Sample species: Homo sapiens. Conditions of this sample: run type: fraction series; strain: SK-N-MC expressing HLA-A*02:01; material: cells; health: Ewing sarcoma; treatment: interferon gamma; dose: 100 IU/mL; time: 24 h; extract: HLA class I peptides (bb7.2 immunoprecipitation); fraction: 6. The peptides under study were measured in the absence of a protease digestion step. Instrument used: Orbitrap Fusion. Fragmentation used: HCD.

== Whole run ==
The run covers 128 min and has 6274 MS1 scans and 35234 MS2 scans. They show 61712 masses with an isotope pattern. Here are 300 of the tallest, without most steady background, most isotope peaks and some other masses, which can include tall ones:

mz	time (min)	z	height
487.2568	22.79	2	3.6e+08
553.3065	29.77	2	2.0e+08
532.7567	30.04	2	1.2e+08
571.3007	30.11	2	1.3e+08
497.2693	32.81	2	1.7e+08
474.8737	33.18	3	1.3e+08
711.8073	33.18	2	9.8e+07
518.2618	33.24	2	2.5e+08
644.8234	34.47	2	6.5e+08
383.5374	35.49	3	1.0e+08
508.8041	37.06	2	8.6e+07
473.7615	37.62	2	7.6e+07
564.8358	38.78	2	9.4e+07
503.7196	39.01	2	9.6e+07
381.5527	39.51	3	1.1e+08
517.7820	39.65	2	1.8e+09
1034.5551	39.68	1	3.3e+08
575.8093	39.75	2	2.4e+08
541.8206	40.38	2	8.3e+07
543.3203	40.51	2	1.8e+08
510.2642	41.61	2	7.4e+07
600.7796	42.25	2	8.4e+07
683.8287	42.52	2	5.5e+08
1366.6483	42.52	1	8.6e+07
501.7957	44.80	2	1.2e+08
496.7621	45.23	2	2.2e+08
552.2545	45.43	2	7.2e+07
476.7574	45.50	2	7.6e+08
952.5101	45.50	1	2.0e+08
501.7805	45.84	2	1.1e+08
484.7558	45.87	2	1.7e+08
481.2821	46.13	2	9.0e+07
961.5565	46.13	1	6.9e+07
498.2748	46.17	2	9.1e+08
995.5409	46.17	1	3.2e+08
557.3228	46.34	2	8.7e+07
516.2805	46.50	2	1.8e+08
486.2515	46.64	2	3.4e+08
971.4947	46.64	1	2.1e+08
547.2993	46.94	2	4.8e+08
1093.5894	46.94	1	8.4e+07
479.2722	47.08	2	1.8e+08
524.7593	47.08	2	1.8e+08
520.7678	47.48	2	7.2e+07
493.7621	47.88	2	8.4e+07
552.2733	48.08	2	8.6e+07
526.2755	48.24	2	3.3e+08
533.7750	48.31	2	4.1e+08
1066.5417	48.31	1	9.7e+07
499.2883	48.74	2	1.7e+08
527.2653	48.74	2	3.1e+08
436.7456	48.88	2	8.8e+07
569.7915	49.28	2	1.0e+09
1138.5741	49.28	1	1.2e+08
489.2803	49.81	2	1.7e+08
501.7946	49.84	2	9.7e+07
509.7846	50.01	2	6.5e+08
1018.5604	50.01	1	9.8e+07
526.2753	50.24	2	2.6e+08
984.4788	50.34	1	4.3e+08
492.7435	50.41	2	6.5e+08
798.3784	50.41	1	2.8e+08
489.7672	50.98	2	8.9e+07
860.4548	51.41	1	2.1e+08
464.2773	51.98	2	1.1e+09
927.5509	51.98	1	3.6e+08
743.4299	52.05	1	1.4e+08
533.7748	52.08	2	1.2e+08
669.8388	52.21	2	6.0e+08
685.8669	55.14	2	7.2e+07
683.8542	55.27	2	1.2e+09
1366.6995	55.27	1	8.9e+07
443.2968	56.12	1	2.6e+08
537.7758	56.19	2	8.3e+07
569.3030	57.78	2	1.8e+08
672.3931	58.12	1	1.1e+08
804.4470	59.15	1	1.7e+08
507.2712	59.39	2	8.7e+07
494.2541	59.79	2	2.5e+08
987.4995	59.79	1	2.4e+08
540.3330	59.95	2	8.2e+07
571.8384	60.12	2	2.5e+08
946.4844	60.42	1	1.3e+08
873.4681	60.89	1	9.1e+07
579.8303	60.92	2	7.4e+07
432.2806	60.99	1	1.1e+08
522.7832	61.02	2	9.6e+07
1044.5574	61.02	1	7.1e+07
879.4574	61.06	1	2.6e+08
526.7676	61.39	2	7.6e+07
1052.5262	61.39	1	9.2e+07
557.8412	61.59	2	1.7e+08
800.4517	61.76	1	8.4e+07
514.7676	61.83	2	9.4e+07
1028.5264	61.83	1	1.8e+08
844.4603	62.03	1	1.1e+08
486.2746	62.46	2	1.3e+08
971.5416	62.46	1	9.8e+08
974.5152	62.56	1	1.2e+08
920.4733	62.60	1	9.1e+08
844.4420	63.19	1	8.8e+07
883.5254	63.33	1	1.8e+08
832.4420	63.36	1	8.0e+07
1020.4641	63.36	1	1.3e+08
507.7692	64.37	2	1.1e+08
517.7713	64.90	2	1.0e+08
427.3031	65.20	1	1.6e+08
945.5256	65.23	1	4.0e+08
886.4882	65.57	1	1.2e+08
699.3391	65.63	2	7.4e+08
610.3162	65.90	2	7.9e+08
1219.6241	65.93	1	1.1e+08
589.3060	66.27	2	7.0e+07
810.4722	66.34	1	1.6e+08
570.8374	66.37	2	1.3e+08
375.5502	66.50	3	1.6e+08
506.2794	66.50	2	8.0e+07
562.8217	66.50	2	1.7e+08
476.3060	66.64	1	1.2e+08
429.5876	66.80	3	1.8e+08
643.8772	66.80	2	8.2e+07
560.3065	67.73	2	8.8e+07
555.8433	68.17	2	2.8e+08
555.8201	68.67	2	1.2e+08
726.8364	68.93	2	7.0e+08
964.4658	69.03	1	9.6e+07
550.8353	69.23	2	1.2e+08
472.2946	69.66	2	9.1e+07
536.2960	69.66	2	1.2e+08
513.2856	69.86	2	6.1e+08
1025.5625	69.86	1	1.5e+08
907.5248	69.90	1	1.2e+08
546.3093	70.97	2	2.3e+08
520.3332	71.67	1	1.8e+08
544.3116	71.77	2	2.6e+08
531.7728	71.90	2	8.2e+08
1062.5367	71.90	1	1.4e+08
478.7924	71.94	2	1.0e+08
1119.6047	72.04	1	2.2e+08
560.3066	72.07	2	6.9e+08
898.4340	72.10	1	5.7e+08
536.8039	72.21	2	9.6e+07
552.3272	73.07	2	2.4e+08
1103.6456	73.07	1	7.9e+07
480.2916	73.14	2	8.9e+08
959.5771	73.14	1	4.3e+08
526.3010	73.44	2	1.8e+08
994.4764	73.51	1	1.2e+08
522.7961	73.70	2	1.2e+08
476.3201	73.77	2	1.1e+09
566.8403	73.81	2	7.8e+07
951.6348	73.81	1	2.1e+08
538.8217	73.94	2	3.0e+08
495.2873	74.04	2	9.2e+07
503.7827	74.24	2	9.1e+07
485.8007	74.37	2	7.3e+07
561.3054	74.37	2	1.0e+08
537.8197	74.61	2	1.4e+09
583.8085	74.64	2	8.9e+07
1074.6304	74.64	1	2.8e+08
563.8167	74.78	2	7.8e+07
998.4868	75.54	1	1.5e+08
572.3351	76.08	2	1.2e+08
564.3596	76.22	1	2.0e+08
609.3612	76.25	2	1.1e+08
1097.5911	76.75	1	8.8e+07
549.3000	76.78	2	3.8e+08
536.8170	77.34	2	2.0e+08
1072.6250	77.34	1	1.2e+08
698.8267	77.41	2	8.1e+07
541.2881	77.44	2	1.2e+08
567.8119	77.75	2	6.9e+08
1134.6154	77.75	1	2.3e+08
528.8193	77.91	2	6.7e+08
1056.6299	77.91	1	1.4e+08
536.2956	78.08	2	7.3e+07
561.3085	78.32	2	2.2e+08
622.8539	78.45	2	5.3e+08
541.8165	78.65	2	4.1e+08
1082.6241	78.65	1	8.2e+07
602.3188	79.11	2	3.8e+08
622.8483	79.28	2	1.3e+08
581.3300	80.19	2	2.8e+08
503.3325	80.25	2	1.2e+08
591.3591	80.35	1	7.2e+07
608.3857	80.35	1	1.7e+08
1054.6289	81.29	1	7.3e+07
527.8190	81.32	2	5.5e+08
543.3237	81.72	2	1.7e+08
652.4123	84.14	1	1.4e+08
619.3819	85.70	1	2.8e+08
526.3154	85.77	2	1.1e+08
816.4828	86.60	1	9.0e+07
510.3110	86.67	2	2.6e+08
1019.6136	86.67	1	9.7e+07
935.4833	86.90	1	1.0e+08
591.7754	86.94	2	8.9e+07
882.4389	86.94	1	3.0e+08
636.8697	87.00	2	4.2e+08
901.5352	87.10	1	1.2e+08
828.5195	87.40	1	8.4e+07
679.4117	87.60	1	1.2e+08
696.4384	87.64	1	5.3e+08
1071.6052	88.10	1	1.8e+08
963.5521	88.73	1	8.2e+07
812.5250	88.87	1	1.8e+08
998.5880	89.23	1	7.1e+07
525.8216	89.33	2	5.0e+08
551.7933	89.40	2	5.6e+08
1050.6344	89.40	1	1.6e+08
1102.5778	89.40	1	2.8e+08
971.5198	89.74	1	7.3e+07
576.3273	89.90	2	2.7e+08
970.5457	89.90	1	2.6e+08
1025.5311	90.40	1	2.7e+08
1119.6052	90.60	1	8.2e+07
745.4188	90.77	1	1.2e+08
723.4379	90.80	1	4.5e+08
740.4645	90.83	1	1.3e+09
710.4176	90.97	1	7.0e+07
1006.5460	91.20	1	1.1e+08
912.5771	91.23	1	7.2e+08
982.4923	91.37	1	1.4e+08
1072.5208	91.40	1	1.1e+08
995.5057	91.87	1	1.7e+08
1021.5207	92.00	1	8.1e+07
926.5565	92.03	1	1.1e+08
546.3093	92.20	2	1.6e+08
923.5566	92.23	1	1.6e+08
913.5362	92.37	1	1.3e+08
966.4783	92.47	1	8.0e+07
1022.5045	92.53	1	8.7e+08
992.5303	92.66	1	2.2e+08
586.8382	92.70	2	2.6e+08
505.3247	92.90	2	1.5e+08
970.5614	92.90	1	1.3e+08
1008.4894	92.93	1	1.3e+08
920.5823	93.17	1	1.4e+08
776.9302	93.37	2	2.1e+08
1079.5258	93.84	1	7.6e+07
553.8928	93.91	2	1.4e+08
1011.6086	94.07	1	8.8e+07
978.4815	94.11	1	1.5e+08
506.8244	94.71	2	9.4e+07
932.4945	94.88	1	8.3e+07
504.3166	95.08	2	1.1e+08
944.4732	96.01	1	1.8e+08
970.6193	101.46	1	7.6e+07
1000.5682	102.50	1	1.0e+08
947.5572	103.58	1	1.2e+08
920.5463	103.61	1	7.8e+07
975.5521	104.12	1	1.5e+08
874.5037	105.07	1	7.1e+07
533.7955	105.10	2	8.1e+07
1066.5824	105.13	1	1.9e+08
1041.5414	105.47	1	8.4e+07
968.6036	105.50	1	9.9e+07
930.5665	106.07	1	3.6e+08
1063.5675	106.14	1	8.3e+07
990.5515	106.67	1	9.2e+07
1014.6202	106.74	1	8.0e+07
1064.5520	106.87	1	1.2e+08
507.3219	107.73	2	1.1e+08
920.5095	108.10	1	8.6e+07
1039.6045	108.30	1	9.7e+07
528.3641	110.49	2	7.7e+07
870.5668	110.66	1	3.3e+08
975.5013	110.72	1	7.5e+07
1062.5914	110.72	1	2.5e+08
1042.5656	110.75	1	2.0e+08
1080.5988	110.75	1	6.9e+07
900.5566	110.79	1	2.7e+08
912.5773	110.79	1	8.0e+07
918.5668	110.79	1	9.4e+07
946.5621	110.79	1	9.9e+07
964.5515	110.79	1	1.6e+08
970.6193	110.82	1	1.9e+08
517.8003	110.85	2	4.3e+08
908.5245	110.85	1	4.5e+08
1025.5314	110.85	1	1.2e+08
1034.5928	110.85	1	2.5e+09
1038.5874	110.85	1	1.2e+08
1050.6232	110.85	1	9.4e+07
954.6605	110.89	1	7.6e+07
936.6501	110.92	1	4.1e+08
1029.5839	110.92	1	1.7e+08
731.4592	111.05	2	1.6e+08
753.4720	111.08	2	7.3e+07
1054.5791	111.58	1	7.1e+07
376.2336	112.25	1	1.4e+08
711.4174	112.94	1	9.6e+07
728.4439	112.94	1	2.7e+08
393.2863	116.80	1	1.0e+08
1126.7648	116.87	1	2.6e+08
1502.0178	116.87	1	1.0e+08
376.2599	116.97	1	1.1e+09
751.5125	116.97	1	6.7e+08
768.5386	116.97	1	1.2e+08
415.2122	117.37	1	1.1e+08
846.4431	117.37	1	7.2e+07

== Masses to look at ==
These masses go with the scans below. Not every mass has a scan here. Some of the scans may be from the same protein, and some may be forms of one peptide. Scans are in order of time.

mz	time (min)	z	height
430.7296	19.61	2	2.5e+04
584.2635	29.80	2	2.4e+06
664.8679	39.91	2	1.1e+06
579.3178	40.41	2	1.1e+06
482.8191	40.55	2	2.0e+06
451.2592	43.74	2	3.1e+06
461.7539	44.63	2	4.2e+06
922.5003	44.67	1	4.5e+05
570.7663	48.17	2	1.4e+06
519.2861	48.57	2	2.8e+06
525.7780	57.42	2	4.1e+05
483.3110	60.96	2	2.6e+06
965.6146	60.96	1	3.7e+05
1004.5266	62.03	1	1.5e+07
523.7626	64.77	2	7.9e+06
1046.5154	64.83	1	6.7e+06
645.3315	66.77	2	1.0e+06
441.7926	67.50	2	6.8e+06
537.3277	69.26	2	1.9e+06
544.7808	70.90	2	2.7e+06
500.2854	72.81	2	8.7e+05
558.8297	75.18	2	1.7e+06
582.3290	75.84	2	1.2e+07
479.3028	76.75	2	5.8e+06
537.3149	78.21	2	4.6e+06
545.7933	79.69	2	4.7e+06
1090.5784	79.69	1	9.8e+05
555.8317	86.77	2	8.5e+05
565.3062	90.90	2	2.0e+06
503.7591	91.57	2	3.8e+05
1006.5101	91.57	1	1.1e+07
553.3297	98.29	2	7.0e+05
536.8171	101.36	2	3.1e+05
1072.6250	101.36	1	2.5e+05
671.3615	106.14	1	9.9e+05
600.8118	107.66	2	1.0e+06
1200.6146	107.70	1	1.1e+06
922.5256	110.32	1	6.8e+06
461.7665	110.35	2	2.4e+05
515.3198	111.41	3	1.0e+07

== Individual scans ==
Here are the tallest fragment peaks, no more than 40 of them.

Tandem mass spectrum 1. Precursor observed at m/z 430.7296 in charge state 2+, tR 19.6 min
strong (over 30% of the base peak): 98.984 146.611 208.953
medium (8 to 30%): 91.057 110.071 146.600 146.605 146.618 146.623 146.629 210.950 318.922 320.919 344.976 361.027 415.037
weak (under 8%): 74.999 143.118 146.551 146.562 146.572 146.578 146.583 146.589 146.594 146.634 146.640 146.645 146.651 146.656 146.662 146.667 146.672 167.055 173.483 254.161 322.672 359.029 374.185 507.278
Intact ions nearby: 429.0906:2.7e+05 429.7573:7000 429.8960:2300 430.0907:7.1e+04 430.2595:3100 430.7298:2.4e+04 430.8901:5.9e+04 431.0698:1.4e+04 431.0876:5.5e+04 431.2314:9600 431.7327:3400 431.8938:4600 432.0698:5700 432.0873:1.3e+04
Peptide call: not identified

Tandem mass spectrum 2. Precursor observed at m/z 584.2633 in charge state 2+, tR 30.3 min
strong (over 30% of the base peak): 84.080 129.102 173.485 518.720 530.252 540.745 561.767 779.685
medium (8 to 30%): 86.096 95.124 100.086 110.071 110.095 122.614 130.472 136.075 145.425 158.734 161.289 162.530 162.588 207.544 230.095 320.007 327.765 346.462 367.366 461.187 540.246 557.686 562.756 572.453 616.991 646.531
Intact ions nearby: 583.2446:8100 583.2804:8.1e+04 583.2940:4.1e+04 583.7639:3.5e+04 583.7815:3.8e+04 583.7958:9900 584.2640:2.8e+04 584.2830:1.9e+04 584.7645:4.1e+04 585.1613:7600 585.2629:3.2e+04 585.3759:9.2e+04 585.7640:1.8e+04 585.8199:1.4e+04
Peptide call: no reliable match

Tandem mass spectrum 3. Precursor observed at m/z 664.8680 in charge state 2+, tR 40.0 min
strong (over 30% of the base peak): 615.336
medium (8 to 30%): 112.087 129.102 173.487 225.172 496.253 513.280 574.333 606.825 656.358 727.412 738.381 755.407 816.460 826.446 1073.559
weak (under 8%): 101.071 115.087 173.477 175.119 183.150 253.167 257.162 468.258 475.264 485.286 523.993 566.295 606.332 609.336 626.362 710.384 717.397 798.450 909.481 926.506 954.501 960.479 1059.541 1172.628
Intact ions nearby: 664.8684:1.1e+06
Peptide call: RLNELEAQTRV - almost certain
Source protein: Lysine-specific demethylase 5B (KDM5B, Q9UGL1) (or a close relative)
Assignments: precursor-17^2 at 656.36, b(6) at 755.41, b(4) at 513.28, a(6) at 727.41, b(7) at 826.45, b(4)-17 at 496.25, b(6)-17 at 738.38, Imm-R-17 at 112.09, y(5) at 574.33, y(7) at 816.46, y(7)-18 at 798.45, y(10) at 1172.63, b(10)^2 at 606.33, y(9) at 1059.54, b(5) at 626.36, y(4)-18 at 485.29, b(8) at 954.50, y(2)-17 at 257.16, Imm-Q at 101.07, b(2)-17 at 253.17, a(8) at 926.51, b(5)-17 at 609.34

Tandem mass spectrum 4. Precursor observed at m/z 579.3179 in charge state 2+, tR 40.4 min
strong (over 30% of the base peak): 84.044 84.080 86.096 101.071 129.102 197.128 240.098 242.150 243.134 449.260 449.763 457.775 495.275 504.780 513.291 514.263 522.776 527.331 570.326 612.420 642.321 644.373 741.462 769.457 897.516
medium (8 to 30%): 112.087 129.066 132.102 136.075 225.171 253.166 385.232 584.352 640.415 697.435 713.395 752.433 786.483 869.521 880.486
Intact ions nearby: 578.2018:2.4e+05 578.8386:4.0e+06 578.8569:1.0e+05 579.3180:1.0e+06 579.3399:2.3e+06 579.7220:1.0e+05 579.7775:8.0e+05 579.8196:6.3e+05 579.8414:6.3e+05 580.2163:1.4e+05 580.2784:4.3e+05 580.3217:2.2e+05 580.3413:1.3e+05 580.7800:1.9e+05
Peptide call: RLEDAGVREL - highly likely
Source protein: Ribonuclease inhibitor (RNH1, P13489)
Assignments: Imm-L/I at 86.10, b(4) at 514.26, y(6) at 644.37, Imm-E-18 at 84.04, y(2)-18 at 243.13, b(6) at 642.32, y(1) at 132.10, Imm-R-17 at 112.09, b(2)-17 at 253.17

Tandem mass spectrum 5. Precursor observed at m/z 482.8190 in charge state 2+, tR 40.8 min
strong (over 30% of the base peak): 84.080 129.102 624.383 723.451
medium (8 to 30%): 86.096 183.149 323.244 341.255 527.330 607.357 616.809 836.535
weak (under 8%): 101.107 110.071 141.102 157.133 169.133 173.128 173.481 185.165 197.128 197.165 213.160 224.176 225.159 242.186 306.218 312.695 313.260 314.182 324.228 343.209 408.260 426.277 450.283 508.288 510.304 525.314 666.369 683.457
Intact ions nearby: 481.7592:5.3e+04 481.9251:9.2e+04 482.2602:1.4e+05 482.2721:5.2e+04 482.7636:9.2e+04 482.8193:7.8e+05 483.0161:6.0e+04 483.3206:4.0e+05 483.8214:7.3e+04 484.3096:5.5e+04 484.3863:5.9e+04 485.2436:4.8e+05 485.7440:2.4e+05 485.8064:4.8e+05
Peptide call: KLVPPVRGV - almost certain
Source protein: Large ribosomal subunit protein mL44 (MRPL44, Q9H9J2)
Assignments: y(6) at 624.38, Imm-K-17 at 84.08, y(7) at 723.45, Imm-L/I at 86.10, y(8) at 836.54, b(3) at 341.26, y(5) at 527.33, y(6)-17 at 607.36, b(3)-18 at 323.24, a(1) at 101.11, y(6)^2 at 312.70, b(2) at 242.19, int(VP-28) at 169.13, a(3) at 313.26, int(LV-28) at 185.17, int(VP) at 197.13, b(2)-18 at 224.18, y(3)-17 at 314.18, b(3)-17 at 324.23, int(LV) at 213.16, int(PPVR) at 450.28, y(5)-17 at 510.30, b(2)-17 at 225.16

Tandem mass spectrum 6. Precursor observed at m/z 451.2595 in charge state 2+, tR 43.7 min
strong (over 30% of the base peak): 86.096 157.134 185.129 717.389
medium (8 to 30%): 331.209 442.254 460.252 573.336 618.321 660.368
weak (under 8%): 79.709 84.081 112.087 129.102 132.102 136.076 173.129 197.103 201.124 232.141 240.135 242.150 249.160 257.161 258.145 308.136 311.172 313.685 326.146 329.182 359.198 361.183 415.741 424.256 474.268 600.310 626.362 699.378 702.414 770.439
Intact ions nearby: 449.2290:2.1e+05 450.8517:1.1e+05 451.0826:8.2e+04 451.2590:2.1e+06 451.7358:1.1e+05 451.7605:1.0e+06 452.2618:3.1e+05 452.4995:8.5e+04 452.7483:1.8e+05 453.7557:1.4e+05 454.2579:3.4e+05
Peptide call: ALGSIEGRV - almost certain
Source protein: mRNA export factor RAE1 (RAE1, P78406)
Assignments: y(7) at 717.39, Imm-L/I at 86.10, a(2) at 157.13, b(2) at 185.13, y(4) at 460.25, y(5) at 573.34, y(3) at 331.21, precursor-18^2 at 442.25, y(6) at 660.37, int(SI-28) at 173.13, int(LGS-18) at 240.14, y(7)-18 at 699.38, b(4) at 329.18, b(3) at 242.15, y(7)^2 at 359.20, int(SI) at 201.12, y(8)^2 at 415.74, b(4)-18 at 311.17, b(5)-18 at 424.26, y(2)-17 at 257.16, Imm-R-17 at 112.09, int(LGS) at 258.15

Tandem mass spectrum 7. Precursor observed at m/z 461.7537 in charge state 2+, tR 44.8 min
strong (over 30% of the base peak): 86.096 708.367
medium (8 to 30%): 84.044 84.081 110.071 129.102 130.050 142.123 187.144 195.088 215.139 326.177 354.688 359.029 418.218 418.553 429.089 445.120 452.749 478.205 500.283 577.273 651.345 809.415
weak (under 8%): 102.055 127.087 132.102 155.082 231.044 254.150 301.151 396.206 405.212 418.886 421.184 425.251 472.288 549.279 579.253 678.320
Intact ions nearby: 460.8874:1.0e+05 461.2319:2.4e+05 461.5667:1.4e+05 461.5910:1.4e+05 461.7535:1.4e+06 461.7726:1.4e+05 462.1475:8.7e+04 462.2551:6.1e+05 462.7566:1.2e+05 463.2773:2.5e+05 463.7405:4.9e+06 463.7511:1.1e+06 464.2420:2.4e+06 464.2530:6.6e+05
Peptide call: ITGPEGHVL - almost certain
Source protein: Dihydropyrimidinase-related protein 2 (DPYSL2, Q16555) (or a close relative)
Assignments: Imm-L/I at 86.10, y(7) at 708.37, b(2) at 215.14, a(2) at 187.14, y(8) at 809.42, Imm-E-18 at 84.04, Imm-H at 110.07, precursor-18^2 at 452.75, y(6) at 651.35, y(7)^2 at 354.69, int(GH) at 195.09, y(6)^2 at 326.18, y(1) at 132.10, y(8)^2 at 405.21, int(GP) at 155.08, int(GP-28) at 127.09, y(4) at 425.25, Imm-E at 102.06, int(PEGH) at 421.18, b(8)^2 at 396.21, b(3)-18 at 254.15

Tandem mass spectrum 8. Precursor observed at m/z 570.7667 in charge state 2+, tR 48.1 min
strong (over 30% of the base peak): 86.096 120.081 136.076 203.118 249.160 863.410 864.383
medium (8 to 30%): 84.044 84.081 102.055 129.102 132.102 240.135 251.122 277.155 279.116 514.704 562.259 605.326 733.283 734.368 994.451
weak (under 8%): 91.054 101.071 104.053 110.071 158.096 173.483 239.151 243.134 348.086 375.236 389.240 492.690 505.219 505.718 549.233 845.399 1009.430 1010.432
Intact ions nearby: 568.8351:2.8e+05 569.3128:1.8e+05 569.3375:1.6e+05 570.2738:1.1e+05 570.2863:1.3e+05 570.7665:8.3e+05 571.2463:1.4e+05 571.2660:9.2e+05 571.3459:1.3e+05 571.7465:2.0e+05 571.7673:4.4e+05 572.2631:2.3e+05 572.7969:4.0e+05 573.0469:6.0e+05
Peptide call: YLCDEQKEL - highly likely
Source protein: Eukaryotic translation initiation factor 4 gamma 1 (EIF4G1, Q04637)
Assignments: Imm-Y at 136.08, a(2) at 249.16, Imm-L/I at 86.10, y(7) at 864.38, b(2) at 277.16, Imm-K-17 at 84.08, precursor-17^2 at 562.26, Imm-E-18 at 84.04, Imm-E at 102.06, y(1) at 132.10, b(8)^2 M+1 at 505.72, b(8)^2 at 505.22, y(3) at 389.24, int(CDE) at 348.09, b(8) at 1009.43, y(2)-18 at 243.13, Imm-Q at 101.07
Likely also present: FMEETERSL (2+), giving b(2) at 279.12, y(3) at 375.24, y(5) at 605.33, y(6) at 734.37, y(7) at 863.41, y(8) at 994.45, b(8) at 1010.43

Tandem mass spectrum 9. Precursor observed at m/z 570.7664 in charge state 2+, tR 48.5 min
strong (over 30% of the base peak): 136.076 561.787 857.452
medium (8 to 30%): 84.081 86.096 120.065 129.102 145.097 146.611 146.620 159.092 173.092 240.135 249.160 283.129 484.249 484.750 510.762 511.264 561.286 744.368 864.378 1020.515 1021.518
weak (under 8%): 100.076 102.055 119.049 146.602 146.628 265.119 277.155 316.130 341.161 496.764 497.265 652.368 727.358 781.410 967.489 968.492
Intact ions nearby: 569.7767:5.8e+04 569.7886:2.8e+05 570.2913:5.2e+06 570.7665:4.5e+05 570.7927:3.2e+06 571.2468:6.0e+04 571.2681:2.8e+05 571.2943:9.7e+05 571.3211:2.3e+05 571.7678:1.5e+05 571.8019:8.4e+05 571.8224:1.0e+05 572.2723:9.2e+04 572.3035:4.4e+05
Peptide call: YLCDEQKEL - about even
Source protein: Eukaryotic translation initiation factor 4 gamma 1 (EIF4G1, Q04637), if the peptide is right
Assignments: Imm-Y at 136.08, Imm-L/I at 86.10, a(2) at 249.16, Imm-K-17 at 84.08, y(7) at 864.38, Imm-E at 102.06, b(2) at 277.16
Likely also present: ATWEKQIYT (2+), giving y(1) at 120.07, b(2) at 173.09, y(2) at 283.13, y(5) at 652.37, b(6) at 744.37, y(6) at 781.41, b(7) at 857.45, y(7) at 967.49, b(8) at 1020.52

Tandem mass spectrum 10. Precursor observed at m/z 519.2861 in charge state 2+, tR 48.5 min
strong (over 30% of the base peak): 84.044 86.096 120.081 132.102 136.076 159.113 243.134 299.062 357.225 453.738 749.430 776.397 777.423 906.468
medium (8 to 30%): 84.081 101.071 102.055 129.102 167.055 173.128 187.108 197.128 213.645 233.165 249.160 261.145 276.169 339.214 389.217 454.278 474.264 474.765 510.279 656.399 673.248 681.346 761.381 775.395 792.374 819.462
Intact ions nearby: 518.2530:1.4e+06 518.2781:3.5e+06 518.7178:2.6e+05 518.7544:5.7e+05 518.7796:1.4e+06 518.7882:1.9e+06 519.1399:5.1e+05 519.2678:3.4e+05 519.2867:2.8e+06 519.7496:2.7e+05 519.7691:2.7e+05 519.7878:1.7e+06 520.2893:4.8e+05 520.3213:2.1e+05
Peptide call: RLSPPPEEL - almost certain
Source protein: Histone-lysine N-methyltransferase 2D (KMT2D, O14686)
Assignments: b(7) at 777.42, Imm-L/I at 86.10, b(3) at 357.23, b(8)^2 at 453.74, b(8) at 906.47, y(2)-18 at 243.13, y(1) at 132.10, Imm-E-18 at 84.04, a(7) at 749.43, y(6) at 681.35, Imm-E at 102.06, b(5)^2 at 276.17, precursor-18^2 at 510.28, b(7)^2 at 389.22, b(4) at 454.28, b(3)-18 at 339.21, y(2) at 261.15

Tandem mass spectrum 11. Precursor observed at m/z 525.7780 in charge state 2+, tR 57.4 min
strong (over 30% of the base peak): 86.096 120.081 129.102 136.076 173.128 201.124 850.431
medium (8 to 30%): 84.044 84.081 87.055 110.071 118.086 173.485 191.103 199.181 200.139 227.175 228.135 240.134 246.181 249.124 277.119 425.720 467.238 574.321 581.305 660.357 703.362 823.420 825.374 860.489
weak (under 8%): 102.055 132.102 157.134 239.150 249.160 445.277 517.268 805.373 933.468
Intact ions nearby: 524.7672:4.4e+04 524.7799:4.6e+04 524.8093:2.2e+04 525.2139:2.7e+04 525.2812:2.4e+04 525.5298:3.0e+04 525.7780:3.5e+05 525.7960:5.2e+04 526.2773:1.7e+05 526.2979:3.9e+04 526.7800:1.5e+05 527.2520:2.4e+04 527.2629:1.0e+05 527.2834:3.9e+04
Peptide call: SLFEEAQKV - almost certain
Source protein: UBX domain-containing protein 2A (UBXN2A, P68543)
Assignments: Imm-L/I at 86.10, a(2) at 173.13, y(7) at 850.43, Imm-F at 120.08, b(2) at 201.12, Imm-K-17 at 84.08, y(6) at 703.36, y(2) at 246.18, y(7)^2 at 425.72, y(5) at 574.32, int(FE) at 277.12, b(8)^2 at 467.24, Imm-E-18 at 84.04, int(FE-28) at 249.12, y(1) at 118.09, Imm-E at 102.06, y(4) at 445.28, b(7) at 805.37, precursor-17^2 at 517.27, b(8) at 933.47

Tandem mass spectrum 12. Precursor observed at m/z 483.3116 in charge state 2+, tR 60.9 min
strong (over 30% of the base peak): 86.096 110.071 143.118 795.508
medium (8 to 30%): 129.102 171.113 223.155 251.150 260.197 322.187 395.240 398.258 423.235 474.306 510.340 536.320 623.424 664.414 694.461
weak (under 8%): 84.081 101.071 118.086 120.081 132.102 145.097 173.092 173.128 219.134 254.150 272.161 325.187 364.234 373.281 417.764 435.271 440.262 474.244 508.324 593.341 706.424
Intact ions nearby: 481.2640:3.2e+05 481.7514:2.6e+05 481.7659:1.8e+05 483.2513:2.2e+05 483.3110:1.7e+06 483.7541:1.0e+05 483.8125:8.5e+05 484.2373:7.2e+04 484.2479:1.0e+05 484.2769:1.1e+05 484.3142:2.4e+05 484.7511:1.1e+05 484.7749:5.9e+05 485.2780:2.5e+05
Peptide call: GITALHIKL - almost certain
Source protein: Small ribosomal subunit protein uS11 (RPS14, P62263)
Assignments: a(2) at 143.12, Imm-L/I at 86.10, y(7) at 795.51, Imm-H at 110.07, b(2) at 171.11, int(TALH) at 423.24, int(LH) at 251.15, y(7)^2 at 398.26, int(LH-28) at 223.16, int(ALH) at 322.19, y(2) at 260.20, y(4) at 510.34, y(6) at 694.46, precursor-18^2 at 474.31, y(5) at 623.42, Imm-K-17 at 84.08, b(3)-18 at 254.15, int(LHI) at 364.23, b(7) at 706.42, y(1) at 132.10, int(TA) at 173.09, b(3) at 272.16, int(TA-28) at 145.10, b(8)^2 at 417.76, b(6) at 593.34, y(3) at 373.28, b(4)-18 at 325.19, int(ALHI) at 435.27

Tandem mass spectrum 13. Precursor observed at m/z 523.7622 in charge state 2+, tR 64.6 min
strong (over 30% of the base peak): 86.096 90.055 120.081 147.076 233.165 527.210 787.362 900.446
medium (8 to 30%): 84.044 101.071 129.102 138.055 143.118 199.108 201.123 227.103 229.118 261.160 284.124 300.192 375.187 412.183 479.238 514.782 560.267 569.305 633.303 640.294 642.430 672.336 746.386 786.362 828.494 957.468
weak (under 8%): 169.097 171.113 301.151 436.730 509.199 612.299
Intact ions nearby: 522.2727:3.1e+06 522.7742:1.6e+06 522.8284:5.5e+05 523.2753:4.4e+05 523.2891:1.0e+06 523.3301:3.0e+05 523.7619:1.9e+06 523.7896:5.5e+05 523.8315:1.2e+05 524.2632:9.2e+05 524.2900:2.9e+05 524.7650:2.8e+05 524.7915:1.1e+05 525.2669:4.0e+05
Peptide call: FLPEGQDIGA - almost certain
Source protein: Eukaryotic translation initiation factor 4 gamma 1 (EIF4G1, Q04637)
Assignments: Imm-L/I at 86.10, y(2) at 147.08, int(PEGQD) at 527.21, b(8) at 900.45, Imm-F at 120.08, y(1) at 90.06, a(2) at 233.17, b(7) at 787.36, b(6) at 672.34, int(PE) at 227.10, b(2) at 261.16, int(PEGQ) at 412.18, y(8) at 786.36, y(4) at 375.19, int(DI-28) at 201.12, Imm-Q at 101.07, int(PE-28) at 199.11, int(PEGQDI) at 640.29, int(DI) at 229.12, int(PEG) at 284.12, int(IG-28) at 143.12, b(9) at 957.47, Imm-E-18 at 84.04, y(6) at 560.27, int(IG) at 171.11

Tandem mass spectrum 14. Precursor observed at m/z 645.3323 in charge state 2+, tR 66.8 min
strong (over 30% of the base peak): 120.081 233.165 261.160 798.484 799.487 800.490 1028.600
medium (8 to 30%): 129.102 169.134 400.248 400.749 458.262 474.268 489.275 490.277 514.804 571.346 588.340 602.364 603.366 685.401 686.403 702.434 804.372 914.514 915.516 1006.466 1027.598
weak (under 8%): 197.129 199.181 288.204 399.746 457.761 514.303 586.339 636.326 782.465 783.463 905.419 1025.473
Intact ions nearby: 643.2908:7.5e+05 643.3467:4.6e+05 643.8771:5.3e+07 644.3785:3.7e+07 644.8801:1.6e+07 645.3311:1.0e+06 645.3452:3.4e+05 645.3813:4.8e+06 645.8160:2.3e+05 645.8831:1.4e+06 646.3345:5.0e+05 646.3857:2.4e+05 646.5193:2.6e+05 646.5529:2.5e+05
Peptide call: GLLTTPQLHYM(+15.99) - more likely than not; or LGITTTNGEDVAV - less likely
Source protein: Phosphoacetylglucosamine mutase (PGM3, O95394), if the peptide is right
Assignments, taking the likeliest candidate: y(6) at 804.37, y(8) at 1006.47, y(7) at 905.42, precursor-18^2 at 636.33

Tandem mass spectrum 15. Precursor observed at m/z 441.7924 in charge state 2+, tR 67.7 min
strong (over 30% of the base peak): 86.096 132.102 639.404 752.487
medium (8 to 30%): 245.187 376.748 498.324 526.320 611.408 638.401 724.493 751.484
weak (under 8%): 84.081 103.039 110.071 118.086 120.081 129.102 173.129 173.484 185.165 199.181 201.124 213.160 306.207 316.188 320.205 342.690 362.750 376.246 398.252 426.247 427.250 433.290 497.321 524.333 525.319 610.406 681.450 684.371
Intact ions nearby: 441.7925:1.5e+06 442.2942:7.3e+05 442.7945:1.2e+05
Peptide call: unassigned

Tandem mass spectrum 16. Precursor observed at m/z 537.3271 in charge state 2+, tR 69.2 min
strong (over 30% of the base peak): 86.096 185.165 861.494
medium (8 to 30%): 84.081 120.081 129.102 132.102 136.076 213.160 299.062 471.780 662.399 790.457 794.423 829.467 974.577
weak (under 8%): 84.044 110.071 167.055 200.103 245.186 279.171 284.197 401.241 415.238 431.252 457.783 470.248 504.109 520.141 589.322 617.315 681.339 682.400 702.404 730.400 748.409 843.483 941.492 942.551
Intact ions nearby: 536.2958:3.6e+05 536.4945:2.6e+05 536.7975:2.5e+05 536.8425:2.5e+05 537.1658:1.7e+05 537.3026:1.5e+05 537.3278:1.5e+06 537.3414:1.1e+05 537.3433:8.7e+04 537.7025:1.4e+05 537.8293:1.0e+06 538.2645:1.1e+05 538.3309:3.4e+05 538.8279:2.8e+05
Peptide call: VLAQNRFLL - almost certain
Source protein: Ribonuclease inhibitor (RNH1, P13489)
Assignments: y(7) at 861.49, Imm-L/I at 86.10, a(2) at 185.17, b(2) at 213.16, Imm-F at 120.08, b(8)^2 at 471.78, y(6) at 790.46, y(5) at 662.40, y(1) at 132.10, y(8) at 974.58, b(7) at 829.47, int(AQNR) at 470.25, y(2) at 245.19, b(6) at 682.40, b(8) at 942.55, int(AQ) at 200.10, b(7)^2 at 415.24, y(7)^2 at 431.25, Imm-Q-17 at 84.04, b(3) at 284.20

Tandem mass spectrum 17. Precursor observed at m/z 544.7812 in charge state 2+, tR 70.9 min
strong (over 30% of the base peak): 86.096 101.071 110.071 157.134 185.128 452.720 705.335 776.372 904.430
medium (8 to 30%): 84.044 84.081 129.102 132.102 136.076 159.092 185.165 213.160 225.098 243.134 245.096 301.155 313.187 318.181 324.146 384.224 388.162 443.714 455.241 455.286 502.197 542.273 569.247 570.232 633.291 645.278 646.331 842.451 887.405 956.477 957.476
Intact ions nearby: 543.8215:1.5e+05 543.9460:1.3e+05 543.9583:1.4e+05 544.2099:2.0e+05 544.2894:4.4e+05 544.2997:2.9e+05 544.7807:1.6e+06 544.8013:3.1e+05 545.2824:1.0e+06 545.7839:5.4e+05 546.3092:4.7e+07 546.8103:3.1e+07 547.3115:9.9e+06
Peptide call: ALQAYSHWL - almost certain
Source protein: Exportin-6 (XPO6, Q96QU8)
Assignments: Imm-L/I at 86.10, a(2) at 157.13, y(6) at 776.37, y(7)^2 at 452.72, Imm-Q at 101.07, Imm-H at 110.07, y(5) at 705.34, b(2) at 185.13, y(7) at 904.43, b(3) at 313.19, Imm-Q-17 at 84.04, y(4) at 542.27, y(7)-18^2 at 443.71, Imm-W at 159.09, y(1) at 132.10, Imm-Y at 136.08, y(7)-17 at 887.41, int(SH) at 225.10, b(4) at 384.22, y(3) at 455.24, int(YSH) at 388.16, y(2) at 318.18, int(HW) at 324.15

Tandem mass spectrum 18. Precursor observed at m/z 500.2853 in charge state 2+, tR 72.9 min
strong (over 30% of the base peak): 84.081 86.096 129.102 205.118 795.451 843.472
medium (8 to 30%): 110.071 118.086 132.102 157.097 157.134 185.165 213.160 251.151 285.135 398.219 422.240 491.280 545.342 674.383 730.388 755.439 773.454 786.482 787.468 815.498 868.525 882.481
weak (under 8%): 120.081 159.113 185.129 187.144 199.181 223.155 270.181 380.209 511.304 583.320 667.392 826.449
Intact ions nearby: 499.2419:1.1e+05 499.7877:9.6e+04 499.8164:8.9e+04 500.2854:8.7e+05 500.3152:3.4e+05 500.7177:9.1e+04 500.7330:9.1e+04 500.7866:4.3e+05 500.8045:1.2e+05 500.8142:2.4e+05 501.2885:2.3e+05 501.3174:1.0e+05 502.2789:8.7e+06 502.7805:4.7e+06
Peptide call: GVLFHLQSV - almost certain
Source protein: Solute carrier family 35 member E2B (SLC35E2B, P0CK96)
Assignments: Imm-L/I at 86.10, a(2) at 129.10, b(7) at 795.45, y(2) at 205.12, y(7) at 843.47, int(LFH) at 398.22, Imm-H at 110.07, y(1) at 118.09, b(2) at 157.10, int(VL-28) at 185.17, int(FH) at 285.14, y(6) at 730.39, int(VL) at 213.16, precursor-18^2 at 491.28, b(8) at 882.48, int(HL) at 251.15, y(7)^2 at 422.24, Imm-F at 120.08, b(6) at 667.39, b(3) at 270.18, y(5) at 583.32, int(HL-28) at 223.16, int(LFHL) at 511.30, y(7)-17 at 826.45

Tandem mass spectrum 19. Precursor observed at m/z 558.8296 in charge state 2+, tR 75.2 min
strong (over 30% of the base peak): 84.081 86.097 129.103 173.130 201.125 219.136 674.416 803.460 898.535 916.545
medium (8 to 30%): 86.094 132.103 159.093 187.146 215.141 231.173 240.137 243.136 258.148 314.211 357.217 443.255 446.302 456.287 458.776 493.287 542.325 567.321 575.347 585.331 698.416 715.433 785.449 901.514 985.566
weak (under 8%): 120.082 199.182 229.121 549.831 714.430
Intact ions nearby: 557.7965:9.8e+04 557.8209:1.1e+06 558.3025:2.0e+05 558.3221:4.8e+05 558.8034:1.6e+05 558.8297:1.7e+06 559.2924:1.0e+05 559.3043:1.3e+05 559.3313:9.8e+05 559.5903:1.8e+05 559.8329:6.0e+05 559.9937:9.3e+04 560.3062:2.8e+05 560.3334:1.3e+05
Peptide call: SLLEVEKVSL - almost certain
Source protein: TANK-binding kinase 1-binding protein 1 (TBKBP1, A7MCY6)
Assignments: a(2) at 173.13, Imm-L/I at 86.10, b(2) at 201.13, b(8) at 898.54, y(7) at 803.46, y(6) at 674.42, y(2) at 219.14, y(8) at 916.55, Imm-K-17 at 84.08, y(1) at 132.10, int(LE) at 243.14, int(EK-18) at 240.14, y(5) at 575.35, y(8)^2 at 458.78, b(3) at 314.21, int(LE-28) at 215.14, b(4) at 443.26, b(9) at 985.57, y(4) at 446.30, int(VEK) at 357.22, y(7)-18 at 785.45, int(VEKV) at 456.29, b(5) at 542.33, int(EK) at 258.15, b(9)^2 at 493.29, int(EV) at 229.12, precursor-18^2 at 549.83

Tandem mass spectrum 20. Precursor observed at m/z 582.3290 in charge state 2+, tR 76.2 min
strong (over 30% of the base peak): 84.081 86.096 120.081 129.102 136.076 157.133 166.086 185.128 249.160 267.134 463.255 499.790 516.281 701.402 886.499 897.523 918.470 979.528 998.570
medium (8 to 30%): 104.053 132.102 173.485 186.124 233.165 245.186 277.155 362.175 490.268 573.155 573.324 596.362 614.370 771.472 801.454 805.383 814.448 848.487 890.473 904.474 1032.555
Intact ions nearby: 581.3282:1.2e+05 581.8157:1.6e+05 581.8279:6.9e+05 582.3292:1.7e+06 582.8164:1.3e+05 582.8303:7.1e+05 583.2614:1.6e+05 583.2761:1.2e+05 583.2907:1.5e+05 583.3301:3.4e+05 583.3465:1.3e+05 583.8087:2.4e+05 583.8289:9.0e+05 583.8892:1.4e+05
Peptide call: ALMGKISPVTF - almost certain
Source protein: Solute carrier family 35 member E2B (SLC35E2B, P0CK96)
Assignments: b(9) at 897.52, y(2) at 267.13, Imm-L/I at 86.10, y(9) at 979.53, Imm-F at 120.08, a(2) at 157.13, y(1) at 166.09, b(7) at 701.40, b(10)^2 at 499.79, b(2) at 185.13, Imm-K-17 at 84.08, b(10) at 998.57, y(4) at 463.26, y(8) at 848.49, precursor-18^2 at 573.32, y(9)^2 at 490.27, b(6) at 614.37, b(6)-18 at 596.36, int(GK) at 186.12, Imm-M at 104.05
Likely also present: YLDQRELLL (2+), giving y(1) at 132.10, y(2) at 245.19, b(2) at 277.16, y(6) at 771.47, b(6) at 805.38, y(7) at 886.50, b(7) at 918.47

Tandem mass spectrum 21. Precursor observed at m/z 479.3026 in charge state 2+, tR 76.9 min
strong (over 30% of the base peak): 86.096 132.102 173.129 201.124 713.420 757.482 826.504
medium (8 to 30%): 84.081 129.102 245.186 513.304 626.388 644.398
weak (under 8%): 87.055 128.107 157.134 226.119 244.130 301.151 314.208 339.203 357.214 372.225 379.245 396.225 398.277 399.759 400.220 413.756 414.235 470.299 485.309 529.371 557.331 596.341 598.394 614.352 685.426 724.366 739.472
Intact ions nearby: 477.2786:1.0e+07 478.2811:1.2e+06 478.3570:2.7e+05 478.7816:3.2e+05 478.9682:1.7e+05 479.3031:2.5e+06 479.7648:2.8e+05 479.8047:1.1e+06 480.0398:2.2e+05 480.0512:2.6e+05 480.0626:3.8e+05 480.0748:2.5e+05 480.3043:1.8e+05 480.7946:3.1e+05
Peptide call: SLLDKGVII - about even; or SLLDKGVIL - about even
Source protein: [F-actin]-monooxygenase MICAL2 (MICAL2, O94851) (or a close relative)
Assignments, taking the likeliest candidate: Imm-L/I at 86.10, a(2) at 173.13, y(7) at 757.48, b(8) at 826.50, b(2) at 201.12, y(1) at 132.10, b(7) at 713.42, Imm-K-17 at 84.08, y(6) at 644.40, y(6)-18 at 626.39, y(2) at 245.19, b(8)^2 at 413.76, b(6) at 614.35, b(3) at 314.21, int(DK) at 244.13, int(LDKG) at 414.24, int(DKGV) at 400.22, b(7)^2 at 357.21, a(7) at 685.43, int(KGVI) at 398.28, b(6)-18 at 596.34, precursor-18^2 at 470.30, y(5) at 529.37, int(DKG) at 301.15, y(7)^2 at 379.25, y(7)-18 at 739.47, b(5) at 557.33

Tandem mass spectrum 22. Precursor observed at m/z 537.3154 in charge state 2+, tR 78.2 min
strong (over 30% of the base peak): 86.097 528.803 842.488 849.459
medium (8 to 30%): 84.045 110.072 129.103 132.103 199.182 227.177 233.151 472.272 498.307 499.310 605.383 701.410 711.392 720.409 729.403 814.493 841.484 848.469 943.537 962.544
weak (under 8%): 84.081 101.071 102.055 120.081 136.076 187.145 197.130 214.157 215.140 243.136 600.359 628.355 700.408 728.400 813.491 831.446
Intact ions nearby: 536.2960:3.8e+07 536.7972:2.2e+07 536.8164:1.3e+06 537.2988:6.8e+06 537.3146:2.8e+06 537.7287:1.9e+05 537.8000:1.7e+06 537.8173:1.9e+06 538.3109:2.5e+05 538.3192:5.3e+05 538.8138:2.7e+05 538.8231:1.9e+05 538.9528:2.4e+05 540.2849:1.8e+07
Peptide call: RLLDETLTL - highly likely
Source protein: UBX domain-containing protein 2A (UBXN2A, P68543)
Assignments: Imm-L/I at 86.10, precursor-17^2 at 528.80, y(2) at 233.15, y(1) at 132.10, b(7) at 841.48, Imm-E-18 at 84.05, b(4) at 498.31, a(7) at 813.49, Imm-E at 102.06, b(6) at 728.40, y(2)-18 at 215.14, a(6) at 700.41

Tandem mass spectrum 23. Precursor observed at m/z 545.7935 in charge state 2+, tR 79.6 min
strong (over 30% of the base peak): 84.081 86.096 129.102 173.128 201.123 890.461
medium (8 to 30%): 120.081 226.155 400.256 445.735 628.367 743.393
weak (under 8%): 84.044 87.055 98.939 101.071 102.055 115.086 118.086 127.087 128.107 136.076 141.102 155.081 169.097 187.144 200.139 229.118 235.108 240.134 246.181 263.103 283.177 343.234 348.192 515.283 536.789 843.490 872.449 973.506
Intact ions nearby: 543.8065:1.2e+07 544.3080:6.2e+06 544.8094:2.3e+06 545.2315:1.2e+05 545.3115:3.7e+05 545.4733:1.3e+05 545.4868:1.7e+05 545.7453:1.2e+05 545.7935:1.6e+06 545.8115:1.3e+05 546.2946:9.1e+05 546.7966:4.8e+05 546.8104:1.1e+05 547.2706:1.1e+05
Peptide call: SLFDLDGPKV - almost certain
Source protein: PHD finger protein 23 (PHF23, Q9BUL5)
Assignments: a(2) at 173.13, y(8) at 890.46, b(2) at 201.12, Imm-L/I at 86.10, Imm-K-17 at 84.08, Imm-F at 120.08, y(7) at 743.39, y(4) at 400.26, int(PK) at 226.16, y(6) at 628.37, y(8)^2 at 445.74, y(5) at 515.28, int(GPK) at 283.18, y(3) at 343.23, int(GP) at 155.08, int(GP-28) at 127.09, y(1) at 118.09, int(DL) at 229.12, y(2) at 246.18, int(FD) at 263.10, b(3) at 348.19, y(8)-18 at 872.45, precursor-18^2 at 536.79, int(FD-28) at 235.11, b(9) at 973.51

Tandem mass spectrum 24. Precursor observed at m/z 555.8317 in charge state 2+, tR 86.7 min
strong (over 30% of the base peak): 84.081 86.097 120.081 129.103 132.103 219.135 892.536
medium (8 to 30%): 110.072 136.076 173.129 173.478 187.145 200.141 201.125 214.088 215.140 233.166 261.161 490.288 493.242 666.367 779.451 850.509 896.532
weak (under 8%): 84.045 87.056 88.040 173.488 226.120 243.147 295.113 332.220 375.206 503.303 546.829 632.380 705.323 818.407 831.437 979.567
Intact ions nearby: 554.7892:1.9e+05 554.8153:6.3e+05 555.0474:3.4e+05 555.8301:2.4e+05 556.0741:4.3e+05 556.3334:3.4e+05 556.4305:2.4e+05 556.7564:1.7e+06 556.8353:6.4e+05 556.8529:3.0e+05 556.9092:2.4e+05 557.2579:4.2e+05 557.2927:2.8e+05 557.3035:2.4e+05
Peptide call: FLNKYILSL - almost certain
Source protein: Solute carrier family 35 member E2B (SLC35E2B, P0CK96) (or a close relative)
Assignments: Imm-L/I at 86.10, Imm-F at 120.08, Imm-K-17 at 84.08, y(2) at 219.14, y(1) at 132.10, b(7) at 892.54, a(2) at 233.17, Imm-Y at 136.08, b(6) at 779.45, y(7) at 850.51, b(2) at 261.16, b(5) at 666.37, y(2)-18 at 201.13, b(8)^2 at 490.29, precursor-18^2 at 546.83, b(8) at 979.57, b(3) at 375.21, int(NK) at 243.15, b(4) at 503.30, Imm-N at 87.06, y(3) at 332.22

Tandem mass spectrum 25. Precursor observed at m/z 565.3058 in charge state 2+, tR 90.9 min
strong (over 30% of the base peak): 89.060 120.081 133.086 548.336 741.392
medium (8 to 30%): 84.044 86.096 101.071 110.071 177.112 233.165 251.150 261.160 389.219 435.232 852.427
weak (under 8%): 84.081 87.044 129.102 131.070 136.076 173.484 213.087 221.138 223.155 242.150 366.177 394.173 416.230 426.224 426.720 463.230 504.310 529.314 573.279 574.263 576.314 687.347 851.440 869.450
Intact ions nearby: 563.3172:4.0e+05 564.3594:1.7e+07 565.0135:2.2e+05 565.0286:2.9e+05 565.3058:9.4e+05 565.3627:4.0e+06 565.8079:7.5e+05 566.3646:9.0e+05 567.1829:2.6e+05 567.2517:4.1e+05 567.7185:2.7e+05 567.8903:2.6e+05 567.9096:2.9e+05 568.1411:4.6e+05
Peptide call: FLQPDIHLF - almost certain
Source protein: Exportin-6 (XPO6, Q96QU8)
Assignments: y(6) at 741.39, Imm-F at 120.08, Imm-L/I at 86.10, a(2) at 233.17, Imm-H at 110.07, Imm-Q at 101.07, b(3) at 389.22, Imm-Q-17 at 84.04, b(2) at 261.16, y(7)^2 at 435.23, y(7)-17 at 852.43, int(PDIH) at 463.23, int(PDIHL) at 576.31, y(3) at 416.23, y(7) at 869.45, b(7)^2 at 426.22, b(7) at 851.44, y(4) at 529.31, y(7)-17^2 at 426.72, int(DIH) at 366.18

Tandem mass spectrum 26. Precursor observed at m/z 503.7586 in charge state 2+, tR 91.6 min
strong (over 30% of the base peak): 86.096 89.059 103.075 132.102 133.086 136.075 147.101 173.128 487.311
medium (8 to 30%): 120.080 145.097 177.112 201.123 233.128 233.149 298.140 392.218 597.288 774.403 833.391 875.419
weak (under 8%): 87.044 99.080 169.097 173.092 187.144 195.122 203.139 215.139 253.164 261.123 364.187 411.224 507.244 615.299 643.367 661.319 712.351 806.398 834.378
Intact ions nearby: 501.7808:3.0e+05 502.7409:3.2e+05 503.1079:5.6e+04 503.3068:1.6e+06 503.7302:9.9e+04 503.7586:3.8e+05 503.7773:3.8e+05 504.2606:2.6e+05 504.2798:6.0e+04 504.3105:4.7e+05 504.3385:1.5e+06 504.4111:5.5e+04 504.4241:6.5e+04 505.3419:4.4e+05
Peptide call: SLIDADPYL - almost certain
Source protein: Cyclin-A2 (CCNA2, P20248)
Assignments: Imm-L/I at 86.10, Imm-Y at 136.08, a(2) at 173.13, y(1) at 132.10, b(2) at 201.12, b(8) at 875.42, y(3) at 392.22, int(PY-28) at 233.13, b(6)-18 at 597.29, b(6) at 615.30, b(7) at 712.35, y(7) at 806.40, b(4)-18 at 411.22, int(PY) at 261.12, y(4) at 507.24

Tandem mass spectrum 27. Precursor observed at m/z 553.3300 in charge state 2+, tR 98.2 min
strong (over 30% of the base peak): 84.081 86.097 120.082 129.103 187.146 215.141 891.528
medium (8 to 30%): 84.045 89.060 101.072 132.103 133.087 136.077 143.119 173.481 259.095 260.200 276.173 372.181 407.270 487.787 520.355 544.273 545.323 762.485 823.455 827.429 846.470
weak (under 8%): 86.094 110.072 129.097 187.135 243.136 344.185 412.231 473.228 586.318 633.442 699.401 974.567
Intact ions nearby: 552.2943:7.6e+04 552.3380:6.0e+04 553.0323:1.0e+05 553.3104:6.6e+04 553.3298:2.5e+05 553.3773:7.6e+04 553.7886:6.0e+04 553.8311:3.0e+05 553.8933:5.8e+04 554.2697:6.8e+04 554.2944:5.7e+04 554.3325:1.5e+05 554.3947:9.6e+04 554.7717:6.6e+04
Peptide call: TLEEIIFKL - almost certain
Source protein: Polycomb group RING finger protein 5 (PCGF5, Q86SE9)
Assignments: a(2) at 187.15, Imm-L/I at 86.10, y(7) at 891.53, b(2) at 215.14, Imm-F at 120.08, Imm-K-17 at 84.08, y(2) at 260.20, int(EE) at 259.10, b(8)^2 at 487.79, int(FK) at 276.17, y(1) at 132.10, int(LEE) at 372.18, y(3) at 407.27, b(7) at 846.47, Imm-E-18 at 84.05, y(4) at 520.36, y(6) at 762.49, b(3) at 344.19, b(5) at 586.32, int(LE) at 243.14, b(6) at 699.40, b(4) at 473.23, b(8) at 974.57, y(5) at 633.44

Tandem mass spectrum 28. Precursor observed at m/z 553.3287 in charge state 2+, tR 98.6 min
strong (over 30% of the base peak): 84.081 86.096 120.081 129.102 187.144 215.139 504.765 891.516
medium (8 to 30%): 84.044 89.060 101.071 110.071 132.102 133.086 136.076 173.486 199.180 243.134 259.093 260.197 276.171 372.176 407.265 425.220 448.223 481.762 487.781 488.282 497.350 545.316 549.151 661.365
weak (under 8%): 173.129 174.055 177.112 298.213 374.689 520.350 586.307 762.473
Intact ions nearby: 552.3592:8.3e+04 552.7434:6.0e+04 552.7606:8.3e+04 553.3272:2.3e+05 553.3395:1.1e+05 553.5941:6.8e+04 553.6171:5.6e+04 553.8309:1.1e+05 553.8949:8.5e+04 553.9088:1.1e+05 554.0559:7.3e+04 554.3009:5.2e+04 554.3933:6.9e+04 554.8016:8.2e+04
Same precursor as scan 27 and at about the same time. Recurring here: that scan's b(5), b(8)^2, y(1), y(2), y(3), y(4), y(6) and y(7).
Peptide call: TLEEIIFKL - almost certain
Source protein: Polycomb group RING finger protein 5 (PCGF5, Q86SE9)
Assignments: Imm-L/I at 86.10, a(2) at 187.14, Imm-K-17 at 84.08, y(7) at 891.52, b(2) at 215.14, Imm-F at 120.08, Imm-E-18 at 84.04, int(FK) at 276.17, int(LEE) at 372.18, y(2) at 260.20, y(1) at 132.10, int(EE) at 259.09, y(3) at 407.27, int(LE) at 243.13, b(8)^2 at 487.78, b(5) at 586.31, y(4) at 520.35, y(6) at 762.47

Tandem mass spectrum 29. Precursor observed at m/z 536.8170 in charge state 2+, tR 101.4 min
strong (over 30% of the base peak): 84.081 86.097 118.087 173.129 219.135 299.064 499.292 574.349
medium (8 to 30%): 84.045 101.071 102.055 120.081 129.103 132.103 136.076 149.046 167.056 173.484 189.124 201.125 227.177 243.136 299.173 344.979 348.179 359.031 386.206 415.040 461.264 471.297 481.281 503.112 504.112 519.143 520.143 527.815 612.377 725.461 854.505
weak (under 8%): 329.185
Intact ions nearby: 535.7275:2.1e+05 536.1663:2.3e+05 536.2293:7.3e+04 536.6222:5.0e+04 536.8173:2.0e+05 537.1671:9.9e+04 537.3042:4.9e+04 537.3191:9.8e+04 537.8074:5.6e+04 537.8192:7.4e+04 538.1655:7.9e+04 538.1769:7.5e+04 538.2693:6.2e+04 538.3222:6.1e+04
Peptide call: SLQGIILETV - almost certain
Source protein: Histone H4 transcription factor (HINFP, Q9BQA5)
Assignments: Imm-L/I at 86.10, y(1) at 118.09, y(2) at 219.14, a(2) at 173.13, b(5) at 499.29, y(5) at 574.35, b(2) at 201.13, Imm-E-18 at 84.05, b(8) at 854.51, b(6) at 612.38, a(5) at 471.30, precursor-18^2 at 527.82, b(4) at 386.21, Imm-Q at 101.07, b(5)-18 at 481.28, y(4) at 461.26, b(7) at 725.46, int(LQG) at 299.17, int(LE) at 243.14, int(II) at 227.18, y(3) at 348.18, Imm-E at 102.06, b(3) at 329.19

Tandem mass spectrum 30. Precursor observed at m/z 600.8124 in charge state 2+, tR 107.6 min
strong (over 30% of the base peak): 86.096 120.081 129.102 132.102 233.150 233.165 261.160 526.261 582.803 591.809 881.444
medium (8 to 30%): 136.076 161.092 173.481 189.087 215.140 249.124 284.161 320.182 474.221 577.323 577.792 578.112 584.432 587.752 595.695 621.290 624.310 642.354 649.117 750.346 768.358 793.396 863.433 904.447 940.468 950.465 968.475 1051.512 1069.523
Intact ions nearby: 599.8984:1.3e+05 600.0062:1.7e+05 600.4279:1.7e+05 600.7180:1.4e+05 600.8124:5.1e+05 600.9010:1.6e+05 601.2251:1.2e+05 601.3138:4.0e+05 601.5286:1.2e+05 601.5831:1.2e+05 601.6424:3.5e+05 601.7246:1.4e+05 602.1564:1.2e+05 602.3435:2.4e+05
Peptide call: FLFTDSGLSTL - almost certain
Source protein: NBAS subunit of NRZ tethering complex (NBAS, A2RRP1)
Assignments: Imm-F at 120.08, a(2) at 233.17, Imm-L/I at 86.10, y(2) at 233.15, b(2) at 261.16, y(1) at 132.10, b(8) at 881.44, precursor-18^2 at 591.81, b(9)-18 at 950.47, int(ST) at 189.09, y(3) at 320.18, b(10)-18 at 1051.51, b(9) at 968.48, b(7) at 768.36, b(10) at 1069.52, y(9) at 940.47, b(8)-18 at 863.43, b(5) at 624.31, b(7)-18 at 750.35, y(2)-18 at 215.14, y(6) at 577.32, y(8) at 793.40, int(FT) at 249.12, int(ST-28) at 161.09

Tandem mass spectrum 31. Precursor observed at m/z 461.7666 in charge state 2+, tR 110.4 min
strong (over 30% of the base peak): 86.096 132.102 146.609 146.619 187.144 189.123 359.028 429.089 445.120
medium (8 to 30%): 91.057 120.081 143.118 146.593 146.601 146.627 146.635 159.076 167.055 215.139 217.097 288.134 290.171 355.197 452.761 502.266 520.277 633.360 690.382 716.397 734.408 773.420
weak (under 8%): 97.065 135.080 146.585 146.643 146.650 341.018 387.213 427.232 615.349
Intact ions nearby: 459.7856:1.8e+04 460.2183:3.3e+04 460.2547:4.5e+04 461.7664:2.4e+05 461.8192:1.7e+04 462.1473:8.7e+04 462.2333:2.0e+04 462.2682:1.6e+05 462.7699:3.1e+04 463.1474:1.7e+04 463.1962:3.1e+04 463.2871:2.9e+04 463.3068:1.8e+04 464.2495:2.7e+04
Peptide call: TLFSALTGL - almost certain
Source protein: CAAX prenyl protease 1 homolog (ZMPSTE24, O75844)
Assignments: Imm-L/I at 86.10, a(2) at 187.14, y(2) at 189.12, y(1) at 132.10, b(2) at 215.14, y(3) at 290.17, Imm-F at 120.08, int(SA) at 159.08, b(8)-18 at 773.42, b(6) at 633.36, b(7) at 734.41, b(7)-18 at 716.40, precursor-18^2 at 452.76, b(5) at 520.28, b(5)-18 at 502.27, y(7)-18 at 690.38, b(6)-18 at 615.35

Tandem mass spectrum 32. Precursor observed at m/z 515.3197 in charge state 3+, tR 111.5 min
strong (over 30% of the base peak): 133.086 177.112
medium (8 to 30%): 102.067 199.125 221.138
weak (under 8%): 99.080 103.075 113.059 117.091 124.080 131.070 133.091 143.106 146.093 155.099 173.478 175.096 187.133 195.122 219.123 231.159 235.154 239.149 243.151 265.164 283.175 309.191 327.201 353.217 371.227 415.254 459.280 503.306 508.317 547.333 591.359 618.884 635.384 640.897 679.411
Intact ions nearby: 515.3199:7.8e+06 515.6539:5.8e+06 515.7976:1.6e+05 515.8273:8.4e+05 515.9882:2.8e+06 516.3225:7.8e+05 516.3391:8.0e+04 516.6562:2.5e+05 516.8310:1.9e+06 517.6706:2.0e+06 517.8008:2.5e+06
Peptide call: unassigned

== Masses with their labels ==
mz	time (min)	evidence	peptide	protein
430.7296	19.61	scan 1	no label	-
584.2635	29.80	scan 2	no label	-
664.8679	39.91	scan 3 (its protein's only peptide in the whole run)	RLNELEAQTRV	KDM5B (or a close relative) (rests on one peptide)
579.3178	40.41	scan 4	RLEDAGVREL	RNH1
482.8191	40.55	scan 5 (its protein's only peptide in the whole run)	KLVPPVRGV	MRPL44 (rests on one peptide)
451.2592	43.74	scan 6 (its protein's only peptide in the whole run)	ALGSIEGRV	RAE1 (rests on one peptide)
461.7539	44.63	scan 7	ITGPEGHVL	DPYSL2 (or a close relative)
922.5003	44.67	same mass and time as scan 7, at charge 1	ITGPEGHVL	DPYSL2 (or a close relative)
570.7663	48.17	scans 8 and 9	YLCDEQKEL	EIF4G1
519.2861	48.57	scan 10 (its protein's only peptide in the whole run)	RLSPPPEEL	KMT2D (rests on one peptide)
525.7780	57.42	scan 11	SLFEEAQKV	UBXN2A
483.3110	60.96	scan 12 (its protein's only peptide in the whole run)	GITALHIKL	RPS14 (rests on one peptide)
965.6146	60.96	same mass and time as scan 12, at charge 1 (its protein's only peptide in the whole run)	GITALHIKL	RPS14 (rests on one peptide)
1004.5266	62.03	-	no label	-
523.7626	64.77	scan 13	FLPEGQDIGA	EIF4G1
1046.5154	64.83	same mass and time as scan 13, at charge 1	FLPEGQDIGA	EIF4G1
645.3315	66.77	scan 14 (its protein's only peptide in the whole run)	GLLTTPQLHYM(+15.99) (uncertain)	PGM3, if the peptide is right (rests on one peptide)
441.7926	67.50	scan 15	no label	-
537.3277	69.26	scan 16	VLAQNRFLL	RNH1
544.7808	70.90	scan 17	ALQAYSHWL	XPO6
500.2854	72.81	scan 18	GVLFHLQSV	SLC35E2B
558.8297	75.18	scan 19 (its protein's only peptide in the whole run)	SLLEVEKVSL	TBKBP1 (rests on one peptide)
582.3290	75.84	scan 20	ALMGKISPVTF	SLC35E2B
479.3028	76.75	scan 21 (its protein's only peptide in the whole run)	SLLDKGVII (I or L uncertain)	MICAL2 (or a close relative) (rests on one peptide)
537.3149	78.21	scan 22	RLLDETLTL	UBXN2A
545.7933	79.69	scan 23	SLFDLDGPKV	PHF23
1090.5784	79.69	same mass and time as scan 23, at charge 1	SLFDLDGPKV	PHF23
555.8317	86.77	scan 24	FLNKYILSL	SLC35E2B (or a close relative)
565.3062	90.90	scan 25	FLQPDIHLF	XPO6
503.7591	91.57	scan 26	SLIDADPYL	CCNA2
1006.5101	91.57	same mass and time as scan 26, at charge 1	SLIDADPYL	CCNA2
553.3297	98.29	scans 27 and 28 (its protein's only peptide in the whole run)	TLEEIIFKL	PCGF5 (rests on one peptide)
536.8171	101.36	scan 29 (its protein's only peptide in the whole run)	SLQGIILETV	HINFP (rests on one peptide)
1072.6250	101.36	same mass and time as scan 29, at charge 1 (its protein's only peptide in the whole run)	SLQGIILETV	HINFP (rests on one peptide)
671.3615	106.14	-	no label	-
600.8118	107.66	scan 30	FLFTDSGLSTL	NBAS
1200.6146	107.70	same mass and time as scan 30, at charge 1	FLFTDSGLSTL	NBAS
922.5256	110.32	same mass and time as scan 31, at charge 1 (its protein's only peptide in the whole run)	TLFSALTGL	ZMPSTE24 (rests on one peptide)
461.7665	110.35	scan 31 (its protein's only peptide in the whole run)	TLFSALTGL	ZMPSTE24 (rests on one peptide)
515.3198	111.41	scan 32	no label	-

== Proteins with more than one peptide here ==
- Scans 4 and 16: 2 peptides of Ribonuclease inhibitor (RNH1, P13489). These scans cover residues 336-344 and 352-361 of its 461 residues.
- Scans 8 and 13: 2 peptides of Eukaryotic translation initiation factor 4 gamma 1 (EIF4G1, Q04637). These scans cover residues 1406-1415 and 1514-1522 of its 1599 residues. Scan 9 may belong here too.
- Scans 11 and 22: 2 peptides of UBX domain-containing protein 2A (UBXN2A, P68543). These scans cover residues 39-47 and 225-233 of its 259 residues.
- Scans 17 and 25: 2 peptides of Exportin-6 (XPO6, Q96QU8). These scans cover residues 627-635 and 988-996 of its 1125 residues.
- Scans 18, 20 and 24: 3 peptides of Solute carrier family 35 member E2B (SLC35E2B, P0CK96). These scans cover residues 91-99, 304-312 and 316-326 of its 405 residues. 1 of the peptides could also come from a close relative.